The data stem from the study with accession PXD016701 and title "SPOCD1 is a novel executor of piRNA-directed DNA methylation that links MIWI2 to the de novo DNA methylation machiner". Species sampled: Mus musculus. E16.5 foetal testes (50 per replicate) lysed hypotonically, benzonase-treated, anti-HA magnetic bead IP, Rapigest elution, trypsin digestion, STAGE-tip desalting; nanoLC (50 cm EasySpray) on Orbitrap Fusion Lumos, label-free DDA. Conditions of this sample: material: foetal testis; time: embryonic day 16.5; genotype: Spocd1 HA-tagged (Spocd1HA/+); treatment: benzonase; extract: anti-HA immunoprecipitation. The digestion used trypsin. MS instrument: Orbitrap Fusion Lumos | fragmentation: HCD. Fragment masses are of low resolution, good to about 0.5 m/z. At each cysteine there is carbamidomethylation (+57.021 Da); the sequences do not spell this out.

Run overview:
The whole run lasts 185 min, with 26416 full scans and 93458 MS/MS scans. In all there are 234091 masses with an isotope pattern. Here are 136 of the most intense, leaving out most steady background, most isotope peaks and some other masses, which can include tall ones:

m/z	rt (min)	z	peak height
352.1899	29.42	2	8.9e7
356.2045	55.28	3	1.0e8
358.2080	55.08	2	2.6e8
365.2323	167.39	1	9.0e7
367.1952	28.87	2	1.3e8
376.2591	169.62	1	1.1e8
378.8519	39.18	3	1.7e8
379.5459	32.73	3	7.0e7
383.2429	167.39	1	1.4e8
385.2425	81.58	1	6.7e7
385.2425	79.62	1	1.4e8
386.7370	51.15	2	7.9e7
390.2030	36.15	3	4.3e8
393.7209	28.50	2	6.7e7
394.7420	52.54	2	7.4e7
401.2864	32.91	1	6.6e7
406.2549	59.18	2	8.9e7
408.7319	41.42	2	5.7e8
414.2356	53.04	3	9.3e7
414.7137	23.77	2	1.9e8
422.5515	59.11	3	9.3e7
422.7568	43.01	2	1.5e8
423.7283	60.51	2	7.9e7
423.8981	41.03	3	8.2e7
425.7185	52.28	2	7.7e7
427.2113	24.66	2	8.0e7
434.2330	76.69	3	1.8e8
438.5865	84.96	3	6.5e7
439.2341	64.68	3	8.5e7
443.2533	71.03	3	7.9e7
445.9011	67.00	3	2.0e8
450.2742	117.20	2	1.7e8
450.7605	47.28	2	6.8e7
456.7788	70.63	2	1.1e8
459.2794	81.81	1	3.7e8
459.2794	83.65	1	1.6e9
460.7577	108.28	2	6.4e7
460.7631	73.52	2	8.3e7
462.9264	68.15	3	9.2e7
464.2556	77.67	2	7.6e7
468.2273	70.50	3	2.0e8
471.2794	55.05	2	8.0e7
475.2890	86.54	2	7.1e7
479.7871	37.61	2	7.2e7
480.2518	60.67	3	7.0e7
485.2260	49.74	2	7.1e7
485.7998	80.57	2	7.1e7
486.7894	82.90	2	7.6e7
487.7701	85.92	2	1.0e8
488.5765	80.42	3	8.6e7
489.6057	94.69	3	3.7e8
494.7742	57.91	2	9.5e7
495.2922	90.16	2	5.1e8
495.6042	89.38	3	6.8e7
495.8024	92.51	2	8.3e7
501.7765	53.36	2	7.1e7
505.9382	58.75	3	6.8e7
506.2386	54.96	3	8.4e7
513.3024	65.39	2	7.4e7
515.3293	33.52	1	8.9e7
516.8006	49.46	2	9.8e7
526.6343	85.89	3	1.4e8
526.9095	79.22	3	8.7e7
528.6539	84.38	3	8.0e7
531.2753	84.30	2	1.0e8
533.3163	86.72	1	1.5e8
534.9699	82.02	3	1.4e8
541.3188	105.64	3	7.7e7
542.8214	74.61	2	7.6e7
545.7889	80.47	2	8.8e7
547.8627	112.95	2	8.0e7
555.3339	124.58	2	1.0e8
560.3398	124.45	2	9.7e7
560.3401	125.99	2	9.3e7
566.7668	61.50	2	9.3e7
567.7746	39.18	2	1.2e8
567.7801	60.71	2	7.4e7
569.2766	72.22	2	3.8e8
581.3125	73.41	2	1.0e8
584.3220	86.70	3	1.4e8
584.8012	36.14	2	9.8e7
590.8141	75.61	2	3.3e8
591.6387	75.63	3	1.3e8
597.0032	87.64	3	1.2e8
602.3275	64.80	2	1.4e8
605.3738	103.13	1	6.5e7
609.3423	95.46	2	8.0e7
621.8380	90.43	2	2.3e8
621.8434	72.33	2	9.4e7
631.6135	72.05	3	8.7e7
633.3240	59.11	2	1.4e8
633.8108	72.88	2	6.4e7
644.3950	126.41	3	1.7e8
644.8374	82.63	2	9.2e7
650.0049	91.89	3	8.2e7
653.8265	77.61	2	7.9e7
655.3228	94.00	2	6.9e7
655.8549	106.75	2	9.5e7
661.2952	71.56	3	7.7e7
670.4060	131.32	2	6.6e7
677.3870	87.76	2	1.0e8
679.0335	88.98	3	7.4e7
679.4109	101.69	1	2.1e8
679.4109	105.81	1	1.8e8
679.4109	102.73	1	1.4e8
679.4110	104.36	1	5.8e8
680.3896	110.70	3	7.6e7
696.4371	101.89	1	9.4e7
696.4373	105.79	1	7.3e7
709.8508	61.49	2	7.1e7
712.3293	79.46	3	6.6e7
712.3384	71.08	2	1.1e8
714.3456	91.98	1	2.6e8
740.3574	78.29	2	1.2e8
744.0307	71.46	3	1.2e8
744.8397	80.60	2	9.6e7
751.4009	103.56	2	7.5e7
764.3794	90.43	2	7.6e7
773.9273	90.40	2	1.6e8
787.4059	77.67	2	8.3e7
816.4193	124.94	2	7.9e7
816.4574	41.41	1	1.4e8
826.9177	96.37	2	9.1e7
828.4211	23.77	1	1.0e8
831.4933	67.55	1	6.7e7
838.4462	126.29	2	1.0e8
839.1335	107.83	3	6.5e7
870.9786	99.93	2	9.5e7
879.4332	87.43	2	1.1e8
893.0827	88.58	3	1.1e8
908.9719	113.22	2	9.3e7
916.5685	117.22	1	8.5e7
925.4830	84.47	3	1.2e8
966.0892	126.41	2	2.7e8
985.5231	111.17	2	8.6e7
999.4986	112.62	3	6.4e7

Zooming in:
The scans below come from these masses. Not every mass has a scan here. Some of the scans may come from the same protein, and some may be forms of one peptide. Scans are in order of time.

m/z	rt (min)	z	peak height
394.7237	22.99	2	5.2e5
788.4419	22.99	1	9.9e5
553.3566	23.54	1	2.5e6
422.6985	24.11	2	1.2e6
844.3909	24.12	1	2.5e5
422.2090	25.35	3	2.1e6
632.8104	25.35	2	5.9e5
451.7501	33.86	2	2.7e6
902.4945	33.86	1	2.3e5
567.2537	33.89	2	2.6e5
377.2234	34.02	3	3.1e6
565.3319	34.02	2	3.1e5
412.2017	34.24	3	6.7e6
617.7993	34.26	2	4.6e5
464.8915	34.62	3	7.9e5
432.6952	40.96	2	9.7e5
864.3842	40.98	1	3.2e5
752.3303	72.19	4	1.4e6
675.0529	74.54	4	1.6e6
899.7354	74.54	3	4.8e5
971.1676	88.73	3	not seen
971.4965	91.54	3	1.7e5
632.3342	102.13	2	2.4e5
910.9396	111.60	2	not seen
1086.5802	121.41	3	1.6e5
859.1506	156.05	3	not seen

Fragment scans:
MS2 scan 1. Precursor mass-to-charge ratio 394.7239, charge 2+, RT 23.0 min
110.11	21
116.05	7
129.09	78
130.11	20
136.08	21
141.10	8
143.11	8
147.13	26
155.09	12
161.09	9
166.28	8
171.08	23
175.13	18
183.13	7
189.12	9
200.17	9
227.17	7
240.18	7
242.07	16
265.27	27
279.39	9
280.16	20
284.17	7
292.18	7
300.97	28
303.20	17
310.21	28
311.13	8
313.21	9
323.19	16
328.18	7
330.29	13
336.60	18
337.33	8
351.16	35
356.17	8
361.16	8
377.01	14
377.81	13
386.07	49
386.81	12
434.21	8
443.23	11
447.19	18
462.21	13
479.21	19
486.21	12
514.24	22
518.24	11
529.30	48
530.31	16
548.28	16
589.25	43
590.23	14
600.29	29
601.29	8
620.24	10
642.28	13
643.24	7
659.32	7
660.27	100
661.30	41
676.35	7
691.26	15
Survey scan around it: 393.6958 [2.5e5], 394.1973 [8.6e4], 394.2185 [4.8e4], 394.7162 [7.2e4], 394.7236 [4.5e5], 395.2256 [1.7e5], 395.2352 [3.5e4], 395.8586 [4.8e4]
Interpreted peaks:
- y1 +K, 147.13
- y2 +Y, 310.21
- y3 +H, 447.19
- y4 +A, 518.24
- y5 +A, 589.25
- y6 +A, 660.27
- b2 +KA, 200.17
- b5 +AAH, 479.21
- b5(2+), 240.18
- b6 +Y, 642.28
- y1-18, 129.09
- y2-18, 292.18
- b2-17, 183.13
- b5-17, 462.21
- precursor-18(2+), 386.07
- imm(H), 110.11
- imm(Y), 136.08
- y5+i, 590.23
- y6+i, 661.30
Best match: KAAAHYK
Estimated probability: 99%

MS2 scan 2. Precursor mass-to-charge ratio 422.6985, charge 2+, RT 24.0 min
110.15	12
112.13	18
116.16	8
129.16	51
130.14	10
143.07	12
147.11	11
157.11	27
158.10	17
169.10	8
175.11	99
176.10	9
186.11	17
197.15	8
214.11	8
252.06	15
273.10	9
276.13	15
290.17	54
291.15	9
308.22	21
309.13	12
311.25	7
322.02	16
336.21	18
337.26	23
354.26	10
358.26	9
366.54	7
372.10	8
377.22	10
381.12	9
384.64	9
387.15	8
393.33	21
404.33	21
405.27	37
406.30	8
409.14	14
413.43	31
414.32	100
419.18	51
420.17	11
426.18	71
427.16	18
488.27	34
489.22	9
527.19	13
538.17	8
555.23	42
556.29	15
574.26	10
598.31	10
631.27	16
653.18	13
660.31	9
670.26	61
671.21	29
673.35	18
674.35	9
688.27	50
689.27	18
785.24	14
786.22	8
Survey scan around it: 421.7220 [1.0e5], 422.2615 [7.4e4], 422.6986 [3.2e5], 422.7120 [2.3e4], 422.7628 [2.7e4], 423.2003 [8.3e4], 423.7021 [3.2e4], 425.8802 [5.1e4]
Interpreted peaks:
- y1 +R, 175.11
- y2 +D, 290.17
- y3 +E, 419.18
- y5 +PD, 631.27
- y6 +G, 688.27
- b2 +RG, 214.11
- b3 +P, 311.25
- b4 +D, 426.18
- b5 +E, 555.23
- b6 +D, 670.26
- y1-18, 157.11
- y2-17, 273.10
- b2-17, 197.15
- b4-17, 409.14
- b5-17, 538.17
- a1, 129.16
- a2, 186.11
- precursor-18(2+), 413.43
- y3+i, 420.17
- b4+i, 427.16
- b5+i, 556.29
- y6+i, 689.27
Best match: RGPDEDR
Estimated probability: 99%

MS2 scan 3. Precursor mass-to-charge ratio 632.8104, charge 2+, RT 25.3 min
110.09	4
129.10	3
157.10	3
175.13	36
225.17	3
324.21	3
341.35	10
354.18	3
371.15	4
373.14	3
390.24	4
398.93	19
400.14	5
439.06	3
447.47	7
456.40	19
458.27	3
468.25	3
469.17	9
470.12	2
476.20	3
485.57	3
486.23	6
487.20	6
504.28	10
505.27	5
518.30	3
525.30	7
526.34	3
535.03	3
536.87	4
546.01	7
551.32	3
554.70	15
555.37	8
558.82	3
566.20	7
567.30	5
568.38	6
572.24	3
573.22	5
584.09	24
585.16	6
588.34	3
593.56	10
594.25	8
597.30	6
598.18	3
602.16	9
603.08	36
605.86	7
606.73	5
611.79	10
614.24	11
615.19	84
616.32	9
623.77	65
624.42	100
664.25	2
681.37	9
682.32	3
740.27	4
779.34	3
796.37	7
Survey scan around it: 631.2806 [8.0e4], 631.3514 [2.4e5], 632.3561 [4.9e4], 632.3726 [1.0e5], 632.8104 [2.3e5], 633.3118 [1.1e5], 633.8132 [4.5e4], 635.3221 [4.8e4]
Interpreted peaks:
- y1 +R, 175.13
- y4 +PPR, 525.30
- y5 +R, 681.37
- y5(2+), 341.35
- y6 +D, 796.37
- y6(2+), 398.93
- y7(2+) +D, 456.40
- b3 +HTD, 354.18
- b4 +D, 469.17
- b5 +D, 584.09
- b6 +R, 740.27
- y1-18, 157.10
- b5-18, 566.20
- precursor-18(2+), 623.77
- b4+i, 470.12
- y4+i, 526.34
- b5+i, 585.16
- y5+i, 682.32
Best match: HTDDDRPPRR
Estimated probability: 99%

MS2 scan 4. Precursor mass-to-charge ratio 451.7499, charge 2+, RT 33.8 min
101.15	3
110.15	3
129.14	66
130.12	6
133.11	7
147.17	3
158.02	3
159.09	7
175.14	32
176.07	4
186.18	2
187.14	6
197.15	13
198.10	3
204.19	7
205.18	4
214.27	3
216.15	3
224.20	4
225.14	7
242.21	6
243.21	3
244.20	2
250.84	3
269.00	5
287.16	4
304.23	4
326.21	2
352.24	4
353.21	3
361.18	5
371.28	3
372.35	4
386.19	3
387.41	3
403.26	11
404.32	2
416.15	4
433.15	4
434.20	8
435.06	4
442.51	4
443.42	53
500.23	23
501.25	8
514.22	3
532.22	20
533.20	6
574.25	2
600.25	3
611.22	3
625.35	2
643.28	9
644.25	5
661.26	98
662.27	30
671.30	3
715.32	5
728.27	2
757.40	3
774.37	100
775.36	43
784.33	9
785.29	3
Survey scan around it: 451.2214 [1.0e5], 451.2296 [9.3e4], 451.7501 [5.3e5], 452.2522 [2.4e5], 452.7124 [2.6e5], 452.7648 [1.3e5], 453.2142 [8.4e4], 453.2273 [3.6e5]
Interpreted peaks:
- y1 +R, 175.14
- y2 +E, 304.23
- y3 +V, 403.26
- y4 +E, 532.22
- y5 +E, 661.26
- y6 +L, 774.37
- b2 +KL, 242.21
- b3 +E, 371.28
- b4 +E, 500.23
- b6 +VE, 728.27
- y1-17, 158.02
- y2-17, 287.16
- y3-17, 386.19
- y4-18, 514.22
- y5-18, 643.28
- b2-18, 224.20
- b2-17, 225.14
- a1, 101.15
- a2, 214.27
- y3+i, 404.32
- b4+i, 501.25
- y4+i, 533.20
- y5+i, 662.27
- y6+i, 775.36
Best match: KLEEVER
Estimated probability: 99%

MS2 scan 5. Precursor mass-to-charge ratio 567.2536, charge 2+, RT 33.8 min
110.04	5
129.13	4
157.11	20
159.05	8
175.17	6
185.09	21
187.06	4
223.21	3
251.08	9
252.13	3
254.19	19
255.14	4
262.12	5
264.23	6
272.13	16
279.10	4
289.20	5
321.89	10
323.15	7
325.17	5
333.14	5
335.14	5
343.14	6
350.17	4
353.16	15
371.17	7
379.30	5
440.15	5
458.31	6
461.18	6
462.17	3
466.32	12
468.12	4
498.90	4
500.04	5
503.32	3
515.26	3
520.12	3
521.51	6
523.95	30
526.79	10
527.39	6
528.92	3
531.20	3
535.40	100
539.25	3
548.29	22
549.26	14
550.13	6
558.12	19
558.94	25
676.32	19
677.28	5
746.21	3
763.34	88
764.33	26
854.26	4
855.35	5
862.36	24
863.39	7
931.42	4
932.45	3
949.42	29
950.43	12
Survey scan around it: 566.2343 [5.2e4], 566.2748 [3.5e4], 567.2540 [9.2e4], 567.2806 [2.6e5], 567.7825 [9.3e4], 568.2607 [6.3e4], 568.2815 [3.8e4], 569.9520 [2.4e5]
Interpreted peaks:
- y1 +R, 175.17
- y2 +P, 272.13
- y3 +V, 371.17
- y4 +R, 527.39
- y5(2+) +D, 321.89
- b2 +NM[Oxidation], 262.12
- b6, 763.34
- b7 +V, 862.36
- y1-18, 157.11
- y2-18, 254.19
- y3-18, 353.16
- y7-17, 855.35
- b6-17, 746.21
- a8, 931.42
- precursor-18(2+), 558.12
- b6+i, 764.33
- b7+i, 863.39
Best match: NM[Oxidation]DDDRVPR
Estimated probability: 99%

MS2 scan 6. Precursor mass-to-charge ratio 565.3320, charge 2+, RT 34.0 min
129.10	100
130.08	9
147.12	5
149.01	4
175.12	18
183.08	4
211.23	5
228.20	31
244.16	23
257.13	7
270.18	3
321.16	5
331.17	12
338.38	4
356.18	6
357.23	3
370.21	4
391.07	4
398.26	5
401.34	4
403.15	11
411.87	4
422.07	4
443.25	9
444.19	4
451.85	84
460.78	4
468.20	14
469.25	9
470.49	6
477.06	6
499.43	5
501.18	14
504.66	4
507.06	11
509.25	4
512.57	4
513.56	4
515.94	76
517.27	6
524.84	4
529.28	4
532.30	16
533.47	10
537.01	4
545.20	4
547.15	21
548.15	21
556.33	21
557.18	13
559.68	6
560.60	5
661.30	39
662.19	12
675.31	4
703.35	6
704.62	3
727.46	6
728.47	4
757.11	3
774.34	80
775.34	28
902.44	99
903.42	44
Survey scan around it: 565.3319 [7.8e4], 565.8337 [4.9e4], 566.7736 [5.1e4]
Compared with scan 4, this peptide measures about 227.16 Da heavier. The peaks in common include that scan's y1, y3, y4, y5 and y6. Shifted by that mass: that scan's b4 to 727.46 (b6 here).
Interpreted peaks:
- y1 +R, 175.12
- y3 +VE, 403.15
- y4 +E, 532.30
- y5 +E, 661.30
- y5(2+), 331.17
- y6 +L, 774.34
- y7 +K, 902.44
- y7(2+), 451.85
- y8(2+) +K, 515.94
- b2 +VK, 228.20
- b3 +K, 356.18
- b6 +LEE, 727.46
- b2-17, 211.23
- precursor-18(2+), 556.33
- y5+i, 662.19
- y6+i, 775.34
- y7+i, 903.42
Best match: VKKLEEVER
Estimated probability: 99%

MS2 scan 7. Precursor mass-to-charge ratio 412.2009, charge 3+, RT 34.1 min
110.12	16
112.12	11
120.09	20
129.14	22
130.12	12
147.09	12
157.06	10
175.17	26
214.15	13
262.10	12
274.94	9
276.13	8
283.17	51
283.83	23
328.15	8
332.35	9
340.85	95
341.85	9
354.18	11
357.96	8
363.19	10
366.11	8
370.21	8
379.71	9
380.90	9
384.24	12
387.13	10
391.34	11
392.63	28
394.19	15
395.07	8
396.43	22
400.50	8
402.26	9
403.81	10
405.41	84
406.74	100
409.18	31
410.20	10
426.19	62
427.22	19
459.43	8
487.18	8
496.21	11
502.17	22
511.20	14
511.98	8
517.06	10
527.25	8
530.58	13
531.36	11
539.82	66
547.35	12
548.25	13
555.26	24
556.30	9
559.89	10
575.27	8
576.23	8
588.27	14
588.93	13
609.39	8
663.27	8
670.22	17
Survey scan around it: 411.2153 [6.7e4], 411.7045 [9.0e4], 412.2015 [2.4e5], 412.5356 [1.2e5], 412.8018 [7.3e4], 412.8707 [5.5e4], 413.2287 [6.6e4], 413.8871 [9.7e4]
Compared with scan 2, this peptide measures about 390.20 Da heavier. Recurring here: scan 2's b2, b4, b5, b6 and y1.
Interpreted peaks:
- y1 +R, 175.17
- y2 +S, 262.10
- y3 +F, 409.18
- y5(2+) +DR, 340.85
- y6(2+) +E, 405.41
- y8(2+) +PD, 511.20
- y9(2+) +G, 539.82
- b2 +RG, 214.15
- b4 +PD, 426.19
- b5 +E, 555.26
- b6 +D, 670.22
- b8(2+) +RF, 487.18
- y1-18, 157.06
- y4-18, 547.35
- y4-17, 548.25
- a1, 129.14
- a3, 283.17
- a5, 527.25
- imm(F), 120.09
- y3+i, 410.20
- b4+i, 427.22
- b5+i, 556.30
Best match: RGPDEDRFSR
Estimated probability: 99%

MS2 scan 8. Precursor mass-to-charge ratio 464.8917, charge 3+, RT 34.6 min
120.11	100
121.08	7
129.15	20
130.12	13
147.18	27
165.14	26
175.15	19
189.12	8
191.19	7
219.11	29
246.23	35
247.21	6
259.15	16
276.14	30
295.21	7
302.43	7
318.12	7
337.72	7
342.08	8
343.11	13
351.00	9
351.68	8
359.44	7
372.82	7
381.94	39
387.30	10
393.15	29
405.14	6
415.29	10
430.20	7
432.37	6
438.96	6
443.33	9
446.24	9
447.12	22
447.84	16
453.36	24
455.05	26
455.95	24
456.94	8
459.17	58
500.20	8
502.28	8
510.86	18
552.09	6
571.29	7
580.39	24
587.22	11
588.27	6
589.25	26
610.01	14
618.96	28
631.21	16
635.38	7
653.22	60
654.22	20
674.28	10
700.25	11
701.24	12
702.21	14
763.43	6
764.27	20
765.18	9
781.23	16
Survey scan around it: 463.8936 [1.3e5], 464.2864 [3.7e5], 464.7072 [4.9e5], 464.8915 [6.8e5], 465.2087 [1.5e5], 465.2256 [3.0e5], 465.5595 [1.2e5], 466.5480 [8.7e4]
Interpreted peaks:
- y1 +R, 175.15
- y3(2+) +WR, 259.15
- y6(2+) +ASS, 381.94
- y7(2+) +E, 446.24
- y8(2+) +E, 510.86
- y9(2+) +R, 589.25
- y9(3+), 393.15
- y10(2+) +E, 653.22
- b4, 502.28
- b5 +E, 631.21
- b6 +A, 702.21
- b6(2+), 351.68
- b8(2+) +SS, 438.96
- b10(2+) +WR, 610.01
- y3-17, 500.20
- a2, 189.12
- precursor-18(3+), 459.17
Best match: SEREEASSWRR
Estimated probability: 99%

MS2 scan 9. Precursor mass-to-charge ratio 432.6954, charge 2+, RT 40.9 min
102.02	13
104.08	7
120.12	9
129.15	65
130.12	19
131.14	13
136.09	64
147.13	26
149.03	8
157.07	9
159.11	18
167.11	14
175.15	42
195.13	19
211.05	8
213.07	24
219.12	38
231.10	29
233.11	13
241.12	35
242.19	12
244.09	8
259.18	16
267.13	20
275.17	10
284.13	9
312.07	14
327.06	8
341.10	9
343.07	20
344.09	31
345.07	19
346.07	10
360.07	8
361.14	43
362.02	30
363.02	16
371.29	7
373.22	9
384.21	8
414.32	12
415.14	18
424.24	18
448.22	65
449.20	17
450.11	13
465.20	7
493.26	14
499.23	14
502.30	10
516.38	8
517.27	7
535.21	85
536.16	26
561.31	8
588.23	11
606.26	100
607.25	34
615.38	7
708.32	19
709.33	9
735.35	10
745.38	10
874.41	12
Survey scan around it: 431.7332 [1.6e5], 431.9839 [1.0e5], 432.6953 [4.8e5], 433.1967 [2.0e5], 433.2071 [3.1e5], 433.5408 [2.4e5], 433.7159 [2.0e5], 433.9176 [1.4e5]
Interpreted peaks:
- y1 +R, 175.15
- y2 +W, 361.14
- y3 +S, 448.22
- y4 +S, 535.21
- y5 +A, 606.26
- y6 +E, 735.35
- y1-18, 157.07
- y2-18, 343.07
- y5-18, 588.23
- b2-18, 241.12
- b3-18, 312.07
- a1, 102.02
- a2, 231.10
- b2 or y4-18(2+), 259.18
- imm(W), 159.11
- y3+i, 449.20
- y4+i, 536.16
- y5+i, 607.25
Best match: EEASSWR
Estimated probability: 99%

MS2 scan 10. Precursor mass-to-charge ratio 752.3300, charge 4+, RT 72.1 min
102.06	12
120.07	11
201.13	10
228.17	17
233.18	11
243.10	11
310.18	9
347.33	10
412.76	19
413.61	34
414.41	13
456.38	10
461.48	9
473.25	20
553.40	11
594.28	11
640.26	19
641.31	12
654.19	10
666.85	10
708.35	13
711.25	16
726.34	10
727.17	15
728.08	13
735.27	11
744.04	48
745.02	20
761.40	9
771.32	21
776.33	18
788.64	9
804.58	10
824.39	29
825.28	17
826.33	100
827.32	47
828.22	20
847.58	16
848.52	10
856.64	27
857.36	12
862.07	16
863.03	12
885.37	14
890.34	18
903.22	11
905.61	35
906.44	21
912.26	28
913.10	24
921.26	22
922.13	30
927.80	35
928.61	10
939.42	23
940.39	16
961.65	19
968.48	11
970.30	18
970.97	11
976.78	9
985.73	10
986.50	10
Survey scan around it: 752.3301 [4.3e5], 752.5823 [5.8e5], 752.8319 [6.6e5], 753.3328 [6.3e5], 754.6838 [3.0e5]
Interpreted peaks:
- y4, 473.25
- y7 +PSS[Phospho], 824.39
- y7(2+), 412.76
- y11(2+), 666.85
- y13(2+) +NE, 788.64
- y14(2+) +F, 862.07
- y15(2+) +S, 905.61
- b3 +TAH, 310.18
- b7, 711.25
- b8 +D, 826.33
- b8(2+), 413.61
- b9 +L, 939.42
- b17(2+), 970.97
- y7-98, 726.34
- y9-98, 968.48
- y5 or b6, 640.26
- imm(F), 120.07
- y7+i, 825.28
- b8+i, 827.32
- b9+i, 940.39
Best match: TAHNSEADLEESFNEHELEPSS[Phospho]PKTK
Estimated probability: 55%
Also possible: TAHNSEADLEESFNEHELEPS[Phospho]SPKTK, 35%; TAHNSEADLEESFNEHELEPSSPKT[Phospho]K, 5%

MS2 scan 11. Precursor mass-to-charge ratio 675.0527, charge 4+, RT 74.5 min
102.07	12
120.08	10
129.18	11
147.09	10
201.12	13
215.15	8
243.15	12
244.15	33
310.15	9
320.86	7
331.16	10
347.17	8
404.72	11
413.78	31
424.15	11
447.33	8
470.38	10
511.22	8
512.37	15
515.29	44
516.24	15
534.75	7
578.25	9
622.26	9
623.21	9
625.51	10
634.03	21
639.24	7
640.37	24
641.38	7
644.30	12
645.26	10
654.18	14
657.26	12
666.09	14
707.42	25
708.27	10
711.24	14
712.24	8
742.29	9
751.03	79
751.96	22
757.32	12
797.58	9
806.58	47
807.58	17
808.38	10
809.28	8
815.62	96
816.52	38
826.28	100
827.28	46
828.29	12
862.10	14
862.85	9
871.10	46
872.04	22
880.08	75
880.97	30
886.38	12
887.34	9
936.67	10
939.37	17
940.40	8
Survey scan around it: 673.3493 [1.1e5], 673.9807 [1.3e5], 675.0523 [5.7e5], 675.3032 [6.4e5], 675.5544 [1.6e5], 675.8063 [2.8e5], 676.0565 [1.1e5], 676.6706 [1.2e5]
Interpreted peaks:
- y1 +K, 147.09
- y2 +P, 244.15
- y3 +S, 331.16
- y5 +PS, 515.29
- y6 +E, 644.30
- y7 +L, 757.32
- y8 +E, 886.38
- y9(2+) +H, 512.37
- y13(2+), 751.03
- y14(2+) +E, 815.62
- y15(2+) +E, 880.08
- y16(2+) +L, 936.67
- b3 +TAH, 310.15
- b4 +N, 424.15
- b5 +S, 511.22
- b6 +E, 640.37
- b6(2+), 320.86
- b7 +A, 711.24
- b8 +D, 826.28
- b8(2+), 413.78
- b9 +L, 939.37
- b9(2+), 470.38
- b10(2+) +E, 534.75
- b6-18, 622.26
- b6-17, 623.21
- y12(2+) or b13-18(2+), 707.42
- imm(F), 120.08
- y5+i, 516.24
- b6+i, 641.38
- b7+i, 712.24
- b8+i, 827.28
- y8+i, 887.34
- b9+i, 940.40
Best match: TAHNSEADLEESFNEHELEPSSPK
Estimated probability: 99%

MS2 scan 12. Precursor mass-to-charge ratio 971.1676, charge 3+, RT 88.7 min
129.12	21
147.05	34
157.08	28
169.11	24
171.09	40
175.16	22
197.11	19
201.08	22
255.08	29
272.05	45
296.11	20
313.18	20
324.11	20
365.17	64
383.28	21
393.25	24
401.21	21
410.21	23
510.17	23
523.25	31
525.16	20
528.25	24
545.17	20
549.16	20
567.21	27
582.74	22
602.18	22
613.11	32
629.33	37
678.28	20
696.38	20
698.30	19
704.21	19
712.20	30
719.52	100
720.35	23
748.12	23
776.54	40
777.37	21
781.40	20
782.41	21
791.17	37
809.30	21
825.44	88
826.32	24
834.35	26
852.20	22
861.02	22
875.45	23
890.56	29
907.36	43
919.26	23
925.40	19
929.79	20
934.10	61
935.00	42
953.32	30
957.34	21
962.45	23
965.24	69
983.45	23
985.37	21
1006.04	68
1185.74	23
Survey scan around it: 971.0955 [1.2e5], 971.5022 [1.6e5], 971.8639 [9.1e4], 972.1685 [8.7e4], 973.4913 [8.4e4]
Interpreted peaks:
- y1 +R, 175.16
- y2 +P, 272.05
- y4 +QK, 528.25
- y5 +T, 629.33
- y7 +PV, 825.44
- y8 +C, 985.37
- y13(2+), 719.52
- y14(2+) +N, 776.54
- y15(2+) +D, 834.35
- y16(2+) +I, 890.56
- y17(2+) +S, 934.10
- y18(2+) +V, 983.45
- y1-18, 157.08
- y2-17, 255.08
- y3-17, 383.28
- y4-18, 510.17
- b2-18, 171.09
- b6-17, 545.17
- b7-17, 602.18
- precursor-18(3+), 965.24
- y7+i, 826.32
Best match: TSTTNGGILTVSIDNPGAVQCPVTQKPR
Estimated probability: 99%

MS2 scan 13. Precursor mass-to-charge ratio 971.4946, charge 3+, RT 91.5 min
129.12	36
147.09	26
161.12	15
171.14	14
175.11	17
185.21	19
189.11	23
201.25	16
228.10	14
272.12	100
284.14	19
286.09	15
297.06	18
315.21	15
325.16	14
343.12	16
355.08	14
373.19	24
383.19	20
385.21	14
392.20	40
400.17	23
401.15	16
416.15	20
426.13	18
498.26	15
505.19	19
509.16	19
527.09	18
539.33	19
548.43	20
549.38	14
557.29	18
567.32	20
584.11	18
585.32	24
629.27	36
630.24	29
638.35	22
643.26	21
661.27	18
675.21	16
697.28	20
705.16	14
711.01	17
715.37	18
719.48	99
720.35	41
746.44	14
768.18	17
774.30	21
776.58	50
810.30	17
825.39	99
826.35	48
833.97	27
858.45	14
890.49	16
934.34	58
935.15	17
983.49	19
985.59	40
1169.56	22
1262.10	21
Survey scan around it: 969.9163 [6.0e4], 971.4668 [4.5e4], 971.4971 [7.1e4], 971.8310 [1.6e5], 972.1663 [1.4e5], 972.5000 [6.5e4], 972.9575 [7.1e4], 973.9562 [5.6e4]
Against scan 12, this peptide measures about 0.98 Da heavier. Shared peaks include that scan's y7, y8, y13(2+), y14(2+), y15(2+), y16(2+), y17(2+) and y18(2+).
Interpreted peaks:
- y1 +R, 175.11
- y2 +P, 272.12
- y3 +K, 400.17
- y5 +TQ, 629.27
- y5(2+), 315.21
- y7 +PV, 825.39
- y8 +C, 985.59
- y9(2+) +Q, 557.29
- y13(2+), 719.48
- y14(2+) +N, 776.58
- y15(2+) +D, 833.97
- y16(2+) +I, 890.49
- y17(2+) +S, 934.34
- y18(2+) +V, 983.49
- y24(2+), 1262.10
- b2 +TS, 189.11
- y3-17, 383.19
- b4-18, 373.19
- a2, 161.12
- y7+i, 826.35
Best match: TSTTN[Deamidated]GGILTVSIDNPGAVQCPVTQKPR
Estimated probability: 95%

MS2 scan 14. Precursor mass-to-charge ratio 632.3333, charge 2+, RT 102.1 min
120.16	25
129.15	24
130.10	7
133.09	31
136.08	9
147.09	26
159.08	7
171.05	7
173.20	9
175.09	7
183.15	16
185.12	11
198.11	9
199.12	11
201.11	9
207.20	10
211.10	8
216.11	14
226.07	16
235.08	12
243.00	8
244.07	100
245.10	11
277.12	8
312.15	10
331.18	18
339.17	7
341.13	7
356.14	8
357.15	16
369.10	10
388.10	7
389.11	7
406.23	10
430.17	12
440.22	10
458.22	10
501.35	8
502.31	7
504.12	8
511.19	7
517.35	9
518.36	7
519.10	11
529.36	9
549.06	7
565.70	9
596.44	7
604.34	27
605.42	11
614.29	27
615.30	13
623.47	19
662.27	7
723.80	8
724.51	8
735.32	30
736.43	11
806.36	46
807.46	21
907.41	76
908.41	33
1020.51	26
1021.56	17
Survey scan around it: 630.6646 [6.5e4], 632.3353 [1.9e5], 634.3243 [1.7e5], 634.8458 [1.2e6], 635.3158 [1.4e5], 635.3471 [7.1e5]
Interpreted peaks:
- y1 +K, 147.09
- y3 +LA, 331.18
- y5 +SV, 517.35
- y6 +S, 604.34
- y7 +M, 735.32
- y8 +A, 806.36
- y9 +T, 907.41
- y10 +L, 1020.51
- b2 +N[Deamidated]Q, 244.07
- b3 +L, 357.15
- b4 +T, 458.22
- y2-17, 201.11
- b2-18, 226.07
- b3-18, 339.17
- b4-18, 440.22
- b5-18, 511.19
- a2, 216.11
- a5, 501.35
- y4 or a4, 430.17
- precursor-18(2+), 623.47
- y6+i, 605.42
- y7+i, 736.43
- y8+i, 807.46
- y9+i, 908.41
- y10+i, 1021.56
Best match: N[Deamidated]QLTAMSSVLAK
Estimated probability: 90%
Also possible: NQ[Deamidated]LTAMSSVLAK, 10%

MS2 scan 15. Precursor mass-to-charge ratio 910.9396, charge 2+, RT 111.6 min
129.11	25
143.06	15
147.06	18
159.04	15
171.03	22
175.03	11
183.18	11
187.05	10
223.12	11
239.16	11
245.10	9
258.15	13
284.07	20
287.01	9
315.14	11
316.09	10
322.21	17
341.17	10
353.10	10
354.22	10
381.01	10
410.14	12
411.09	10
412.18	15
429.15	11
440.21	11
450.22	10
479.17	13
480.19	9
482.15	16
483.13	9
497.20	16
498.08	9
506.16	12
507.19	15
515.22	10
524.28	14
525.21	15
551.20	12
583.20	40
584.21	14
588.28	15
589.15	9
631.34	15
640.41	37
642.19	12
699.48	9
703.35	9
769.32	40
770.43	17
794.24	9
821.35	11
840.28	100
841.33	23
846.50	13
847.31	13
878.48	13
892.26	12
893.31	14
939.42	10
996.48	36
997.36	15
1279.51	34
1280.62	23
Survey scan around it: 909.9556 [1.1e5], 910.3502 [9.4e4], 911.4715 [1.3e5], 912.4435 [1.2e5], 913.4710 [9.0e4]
Interpreted peaks:
- y1 +R, 175.03
- y2 +F, 322.21
- y3 +C, 482.15
- y4 +T, 583.20
- y5 +W, 769.32
- y6 +A, 840.28
- y7 +V, 939.42
- y8 +G, 996.48
- y11 +PAD, 1279.51
- y11(2+), 640.41
- b2 +GL, 171.03
- b3 +L, 284.07
- b4 +G, 341.17
- b5-18, 410.14
- b6-18, 524.28
- b6-17, 525.21
- a2, 143.06
- imm(W), 159.04
- y4+i, 584.21
- y5+i, 770.43
- y6+i, 841.33
- y8+i, 997.36
- y11+i, 1280.62
Best match: GLLGSNPADGVAWTCFR
Estimated probability: 99%

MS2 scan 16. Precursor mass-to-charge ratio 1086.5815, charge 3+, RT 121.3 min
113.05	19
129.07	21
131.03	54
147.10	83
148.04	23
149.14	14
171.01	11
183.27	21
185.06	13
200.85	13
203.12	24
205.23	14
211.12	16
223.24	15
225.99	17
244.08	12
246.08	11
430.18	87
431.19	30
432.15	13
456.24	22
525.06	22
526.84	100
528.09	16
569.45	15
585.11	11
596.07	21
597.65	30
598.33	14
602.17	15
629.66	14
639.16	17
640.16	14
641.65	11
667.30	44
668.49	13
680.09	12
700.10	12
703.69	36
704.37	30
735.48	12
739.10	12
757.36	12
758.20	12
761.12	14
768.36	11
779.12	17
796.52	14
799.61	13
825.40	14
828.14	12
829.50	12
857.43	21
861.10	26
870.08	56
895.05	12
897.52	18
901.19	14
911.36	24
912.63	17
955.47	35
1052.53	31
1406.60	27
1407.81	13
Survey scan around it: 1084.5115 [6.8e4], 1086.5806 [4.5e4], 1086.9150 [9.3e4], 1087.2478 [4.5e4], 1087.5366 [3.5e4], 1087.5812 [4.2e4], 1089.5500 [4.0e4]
Interpreted peaks:
- y2 +AR, 246.08
- y4 +PS, 430.18
- y8, 757.36
- y10 +PT, 955.47
- y11 +P, 1052.53
- y11(2+), 526.84
- y15, 1406.60
- y15(2+), 703.69
- y17(2+) +EL, 825.40
- b2(2+) +VR, 129.07
- b5 +GPD, 525.06
- b7 +AA, 667.30
- b9 +PF, 911.36
- b9(2+), 456.24
- b11(2+) +LL, 569.45
- b17(2+), 870.08
- b16-18(2+), 796.52
- b17-18(2+), 861.10
- y4+i, 431.19
- b7+i, 668.49
Best match: VRGPDAAPFLLGLSTNELPLSGPPTGAAQPSAR
Estimated probability: 99%

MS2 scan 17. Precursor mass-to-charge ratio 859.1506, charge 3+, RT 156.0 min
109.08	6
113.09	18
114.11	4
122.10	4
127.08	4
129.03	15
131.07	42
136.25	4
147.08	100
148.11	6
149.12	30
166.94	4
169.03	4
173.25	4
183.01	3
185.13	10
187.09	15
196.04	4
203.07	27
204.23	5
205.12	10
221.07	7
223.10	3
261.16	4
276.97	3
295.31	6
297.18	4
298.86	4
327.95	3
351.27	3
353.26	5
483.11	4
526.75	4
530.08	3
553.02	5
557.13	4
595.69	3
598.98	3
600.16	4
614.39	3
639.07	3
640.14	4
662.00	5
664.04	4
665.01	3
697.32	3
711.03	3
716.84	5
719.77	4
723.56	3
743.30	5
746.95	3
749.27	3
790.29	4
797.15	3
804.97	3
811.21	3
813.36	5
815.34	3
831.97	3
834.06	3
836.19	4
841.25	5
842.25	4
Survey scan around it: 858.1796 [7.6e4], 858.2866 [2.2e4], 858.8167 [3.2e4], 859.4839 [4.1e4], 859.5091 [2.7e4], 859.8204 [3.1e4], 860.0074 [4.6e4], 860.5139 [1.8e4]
Interpreted peaks: no assignments
Best match: not identified

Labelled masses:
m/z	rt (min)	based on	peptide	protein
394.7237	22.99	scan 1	KAAAHYK	Phf6
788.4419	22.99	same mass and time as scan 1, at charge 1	KAAAHYK	Phf6
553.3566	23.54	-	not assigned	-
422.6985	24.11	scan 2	RGPDEDR	Eif3a
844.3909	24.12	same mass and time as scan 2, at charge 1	RGPDEDR	Eif3a
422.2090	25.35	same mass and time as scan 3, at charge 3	HTDDDRPPRR	Eif3a
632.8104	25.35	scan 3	HTDDDRPPRR	Eif3a
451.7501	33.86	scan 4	KLEEVER	Eif3a
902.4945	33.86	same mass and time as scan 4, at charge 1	KLEEVER	Eif3a
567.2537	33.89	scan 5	NM[Oxidation]DDDRVPR	Eif3a
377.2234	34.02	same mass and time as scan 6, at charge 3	VKKLEEVER	Eif3a
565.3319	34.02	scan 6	VKKLEEVER	Eif3a
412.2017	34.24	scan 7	RGPDEDRFSR	Eif3a
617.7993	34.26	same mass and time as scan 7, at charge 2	RGPDEDRFSR	Eif3a
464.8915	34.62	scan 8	SEREEASSWRR	Eif3a
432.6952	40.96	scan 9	EEASSWR	Eif3a
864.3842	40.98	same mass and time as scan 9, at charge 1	EEASSWR	Eif3a
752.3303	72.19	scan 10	TAHNSEADLEESFNEHELEPSS[Phospho]PKTK (site uncertain)	Phf6
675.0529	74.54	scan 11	TAHNSEADLEESFNEHELEPSSPK	Phf6
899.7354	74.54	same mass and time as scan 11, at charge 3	TAHNSEADLEESFNEHELEPSSPK	Phf6
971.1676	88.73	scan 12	TSTTNGGILTVSIDNPGAVQCPVTQKPR	Fyttd1
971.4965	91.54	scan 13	TSTTN[Deamidated]GGILTVSIDNPGAVQCPVTQKPR	Fyttd1
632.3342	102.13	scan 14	N[Deamidated]QLTAMSSVLAK (site uncertain)	Eif3a
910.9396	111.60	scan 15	GLLGSNPADGVAWTCFR	Iba57
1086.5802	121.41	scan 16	VRGPDAAPFLLGLSTNELPLSGPPTGAAQPSAR	Iba57
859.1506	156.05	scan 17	not assigned	-

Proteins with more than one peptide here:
- Scans 1, 10 and 11: 3 peptides of PHD finger protein 6 (Phf6, Q9D4J7). These scans cover residues 134-159 and 235-241 of its 364 residues.
- Scans 2, 3, 4, 5, 6, 7, 8, 9 and 14: 9 peptides of Eukaryotic translation initiation factor 3 subunit A (Eif3a, P23116). These scans cover residues 521-532, 848-856, 970-979, 1011-1020, 1112-1120 and 1266-1276 of its 1344 residues.
- Scans 15 and 16: 2 peptides of Iron-sulfur cluster assembly factor IBA57, mitochondrial (Iba57, Q8CAK1). These scans cover residues 36-52 and 61-93 of its 358 residues.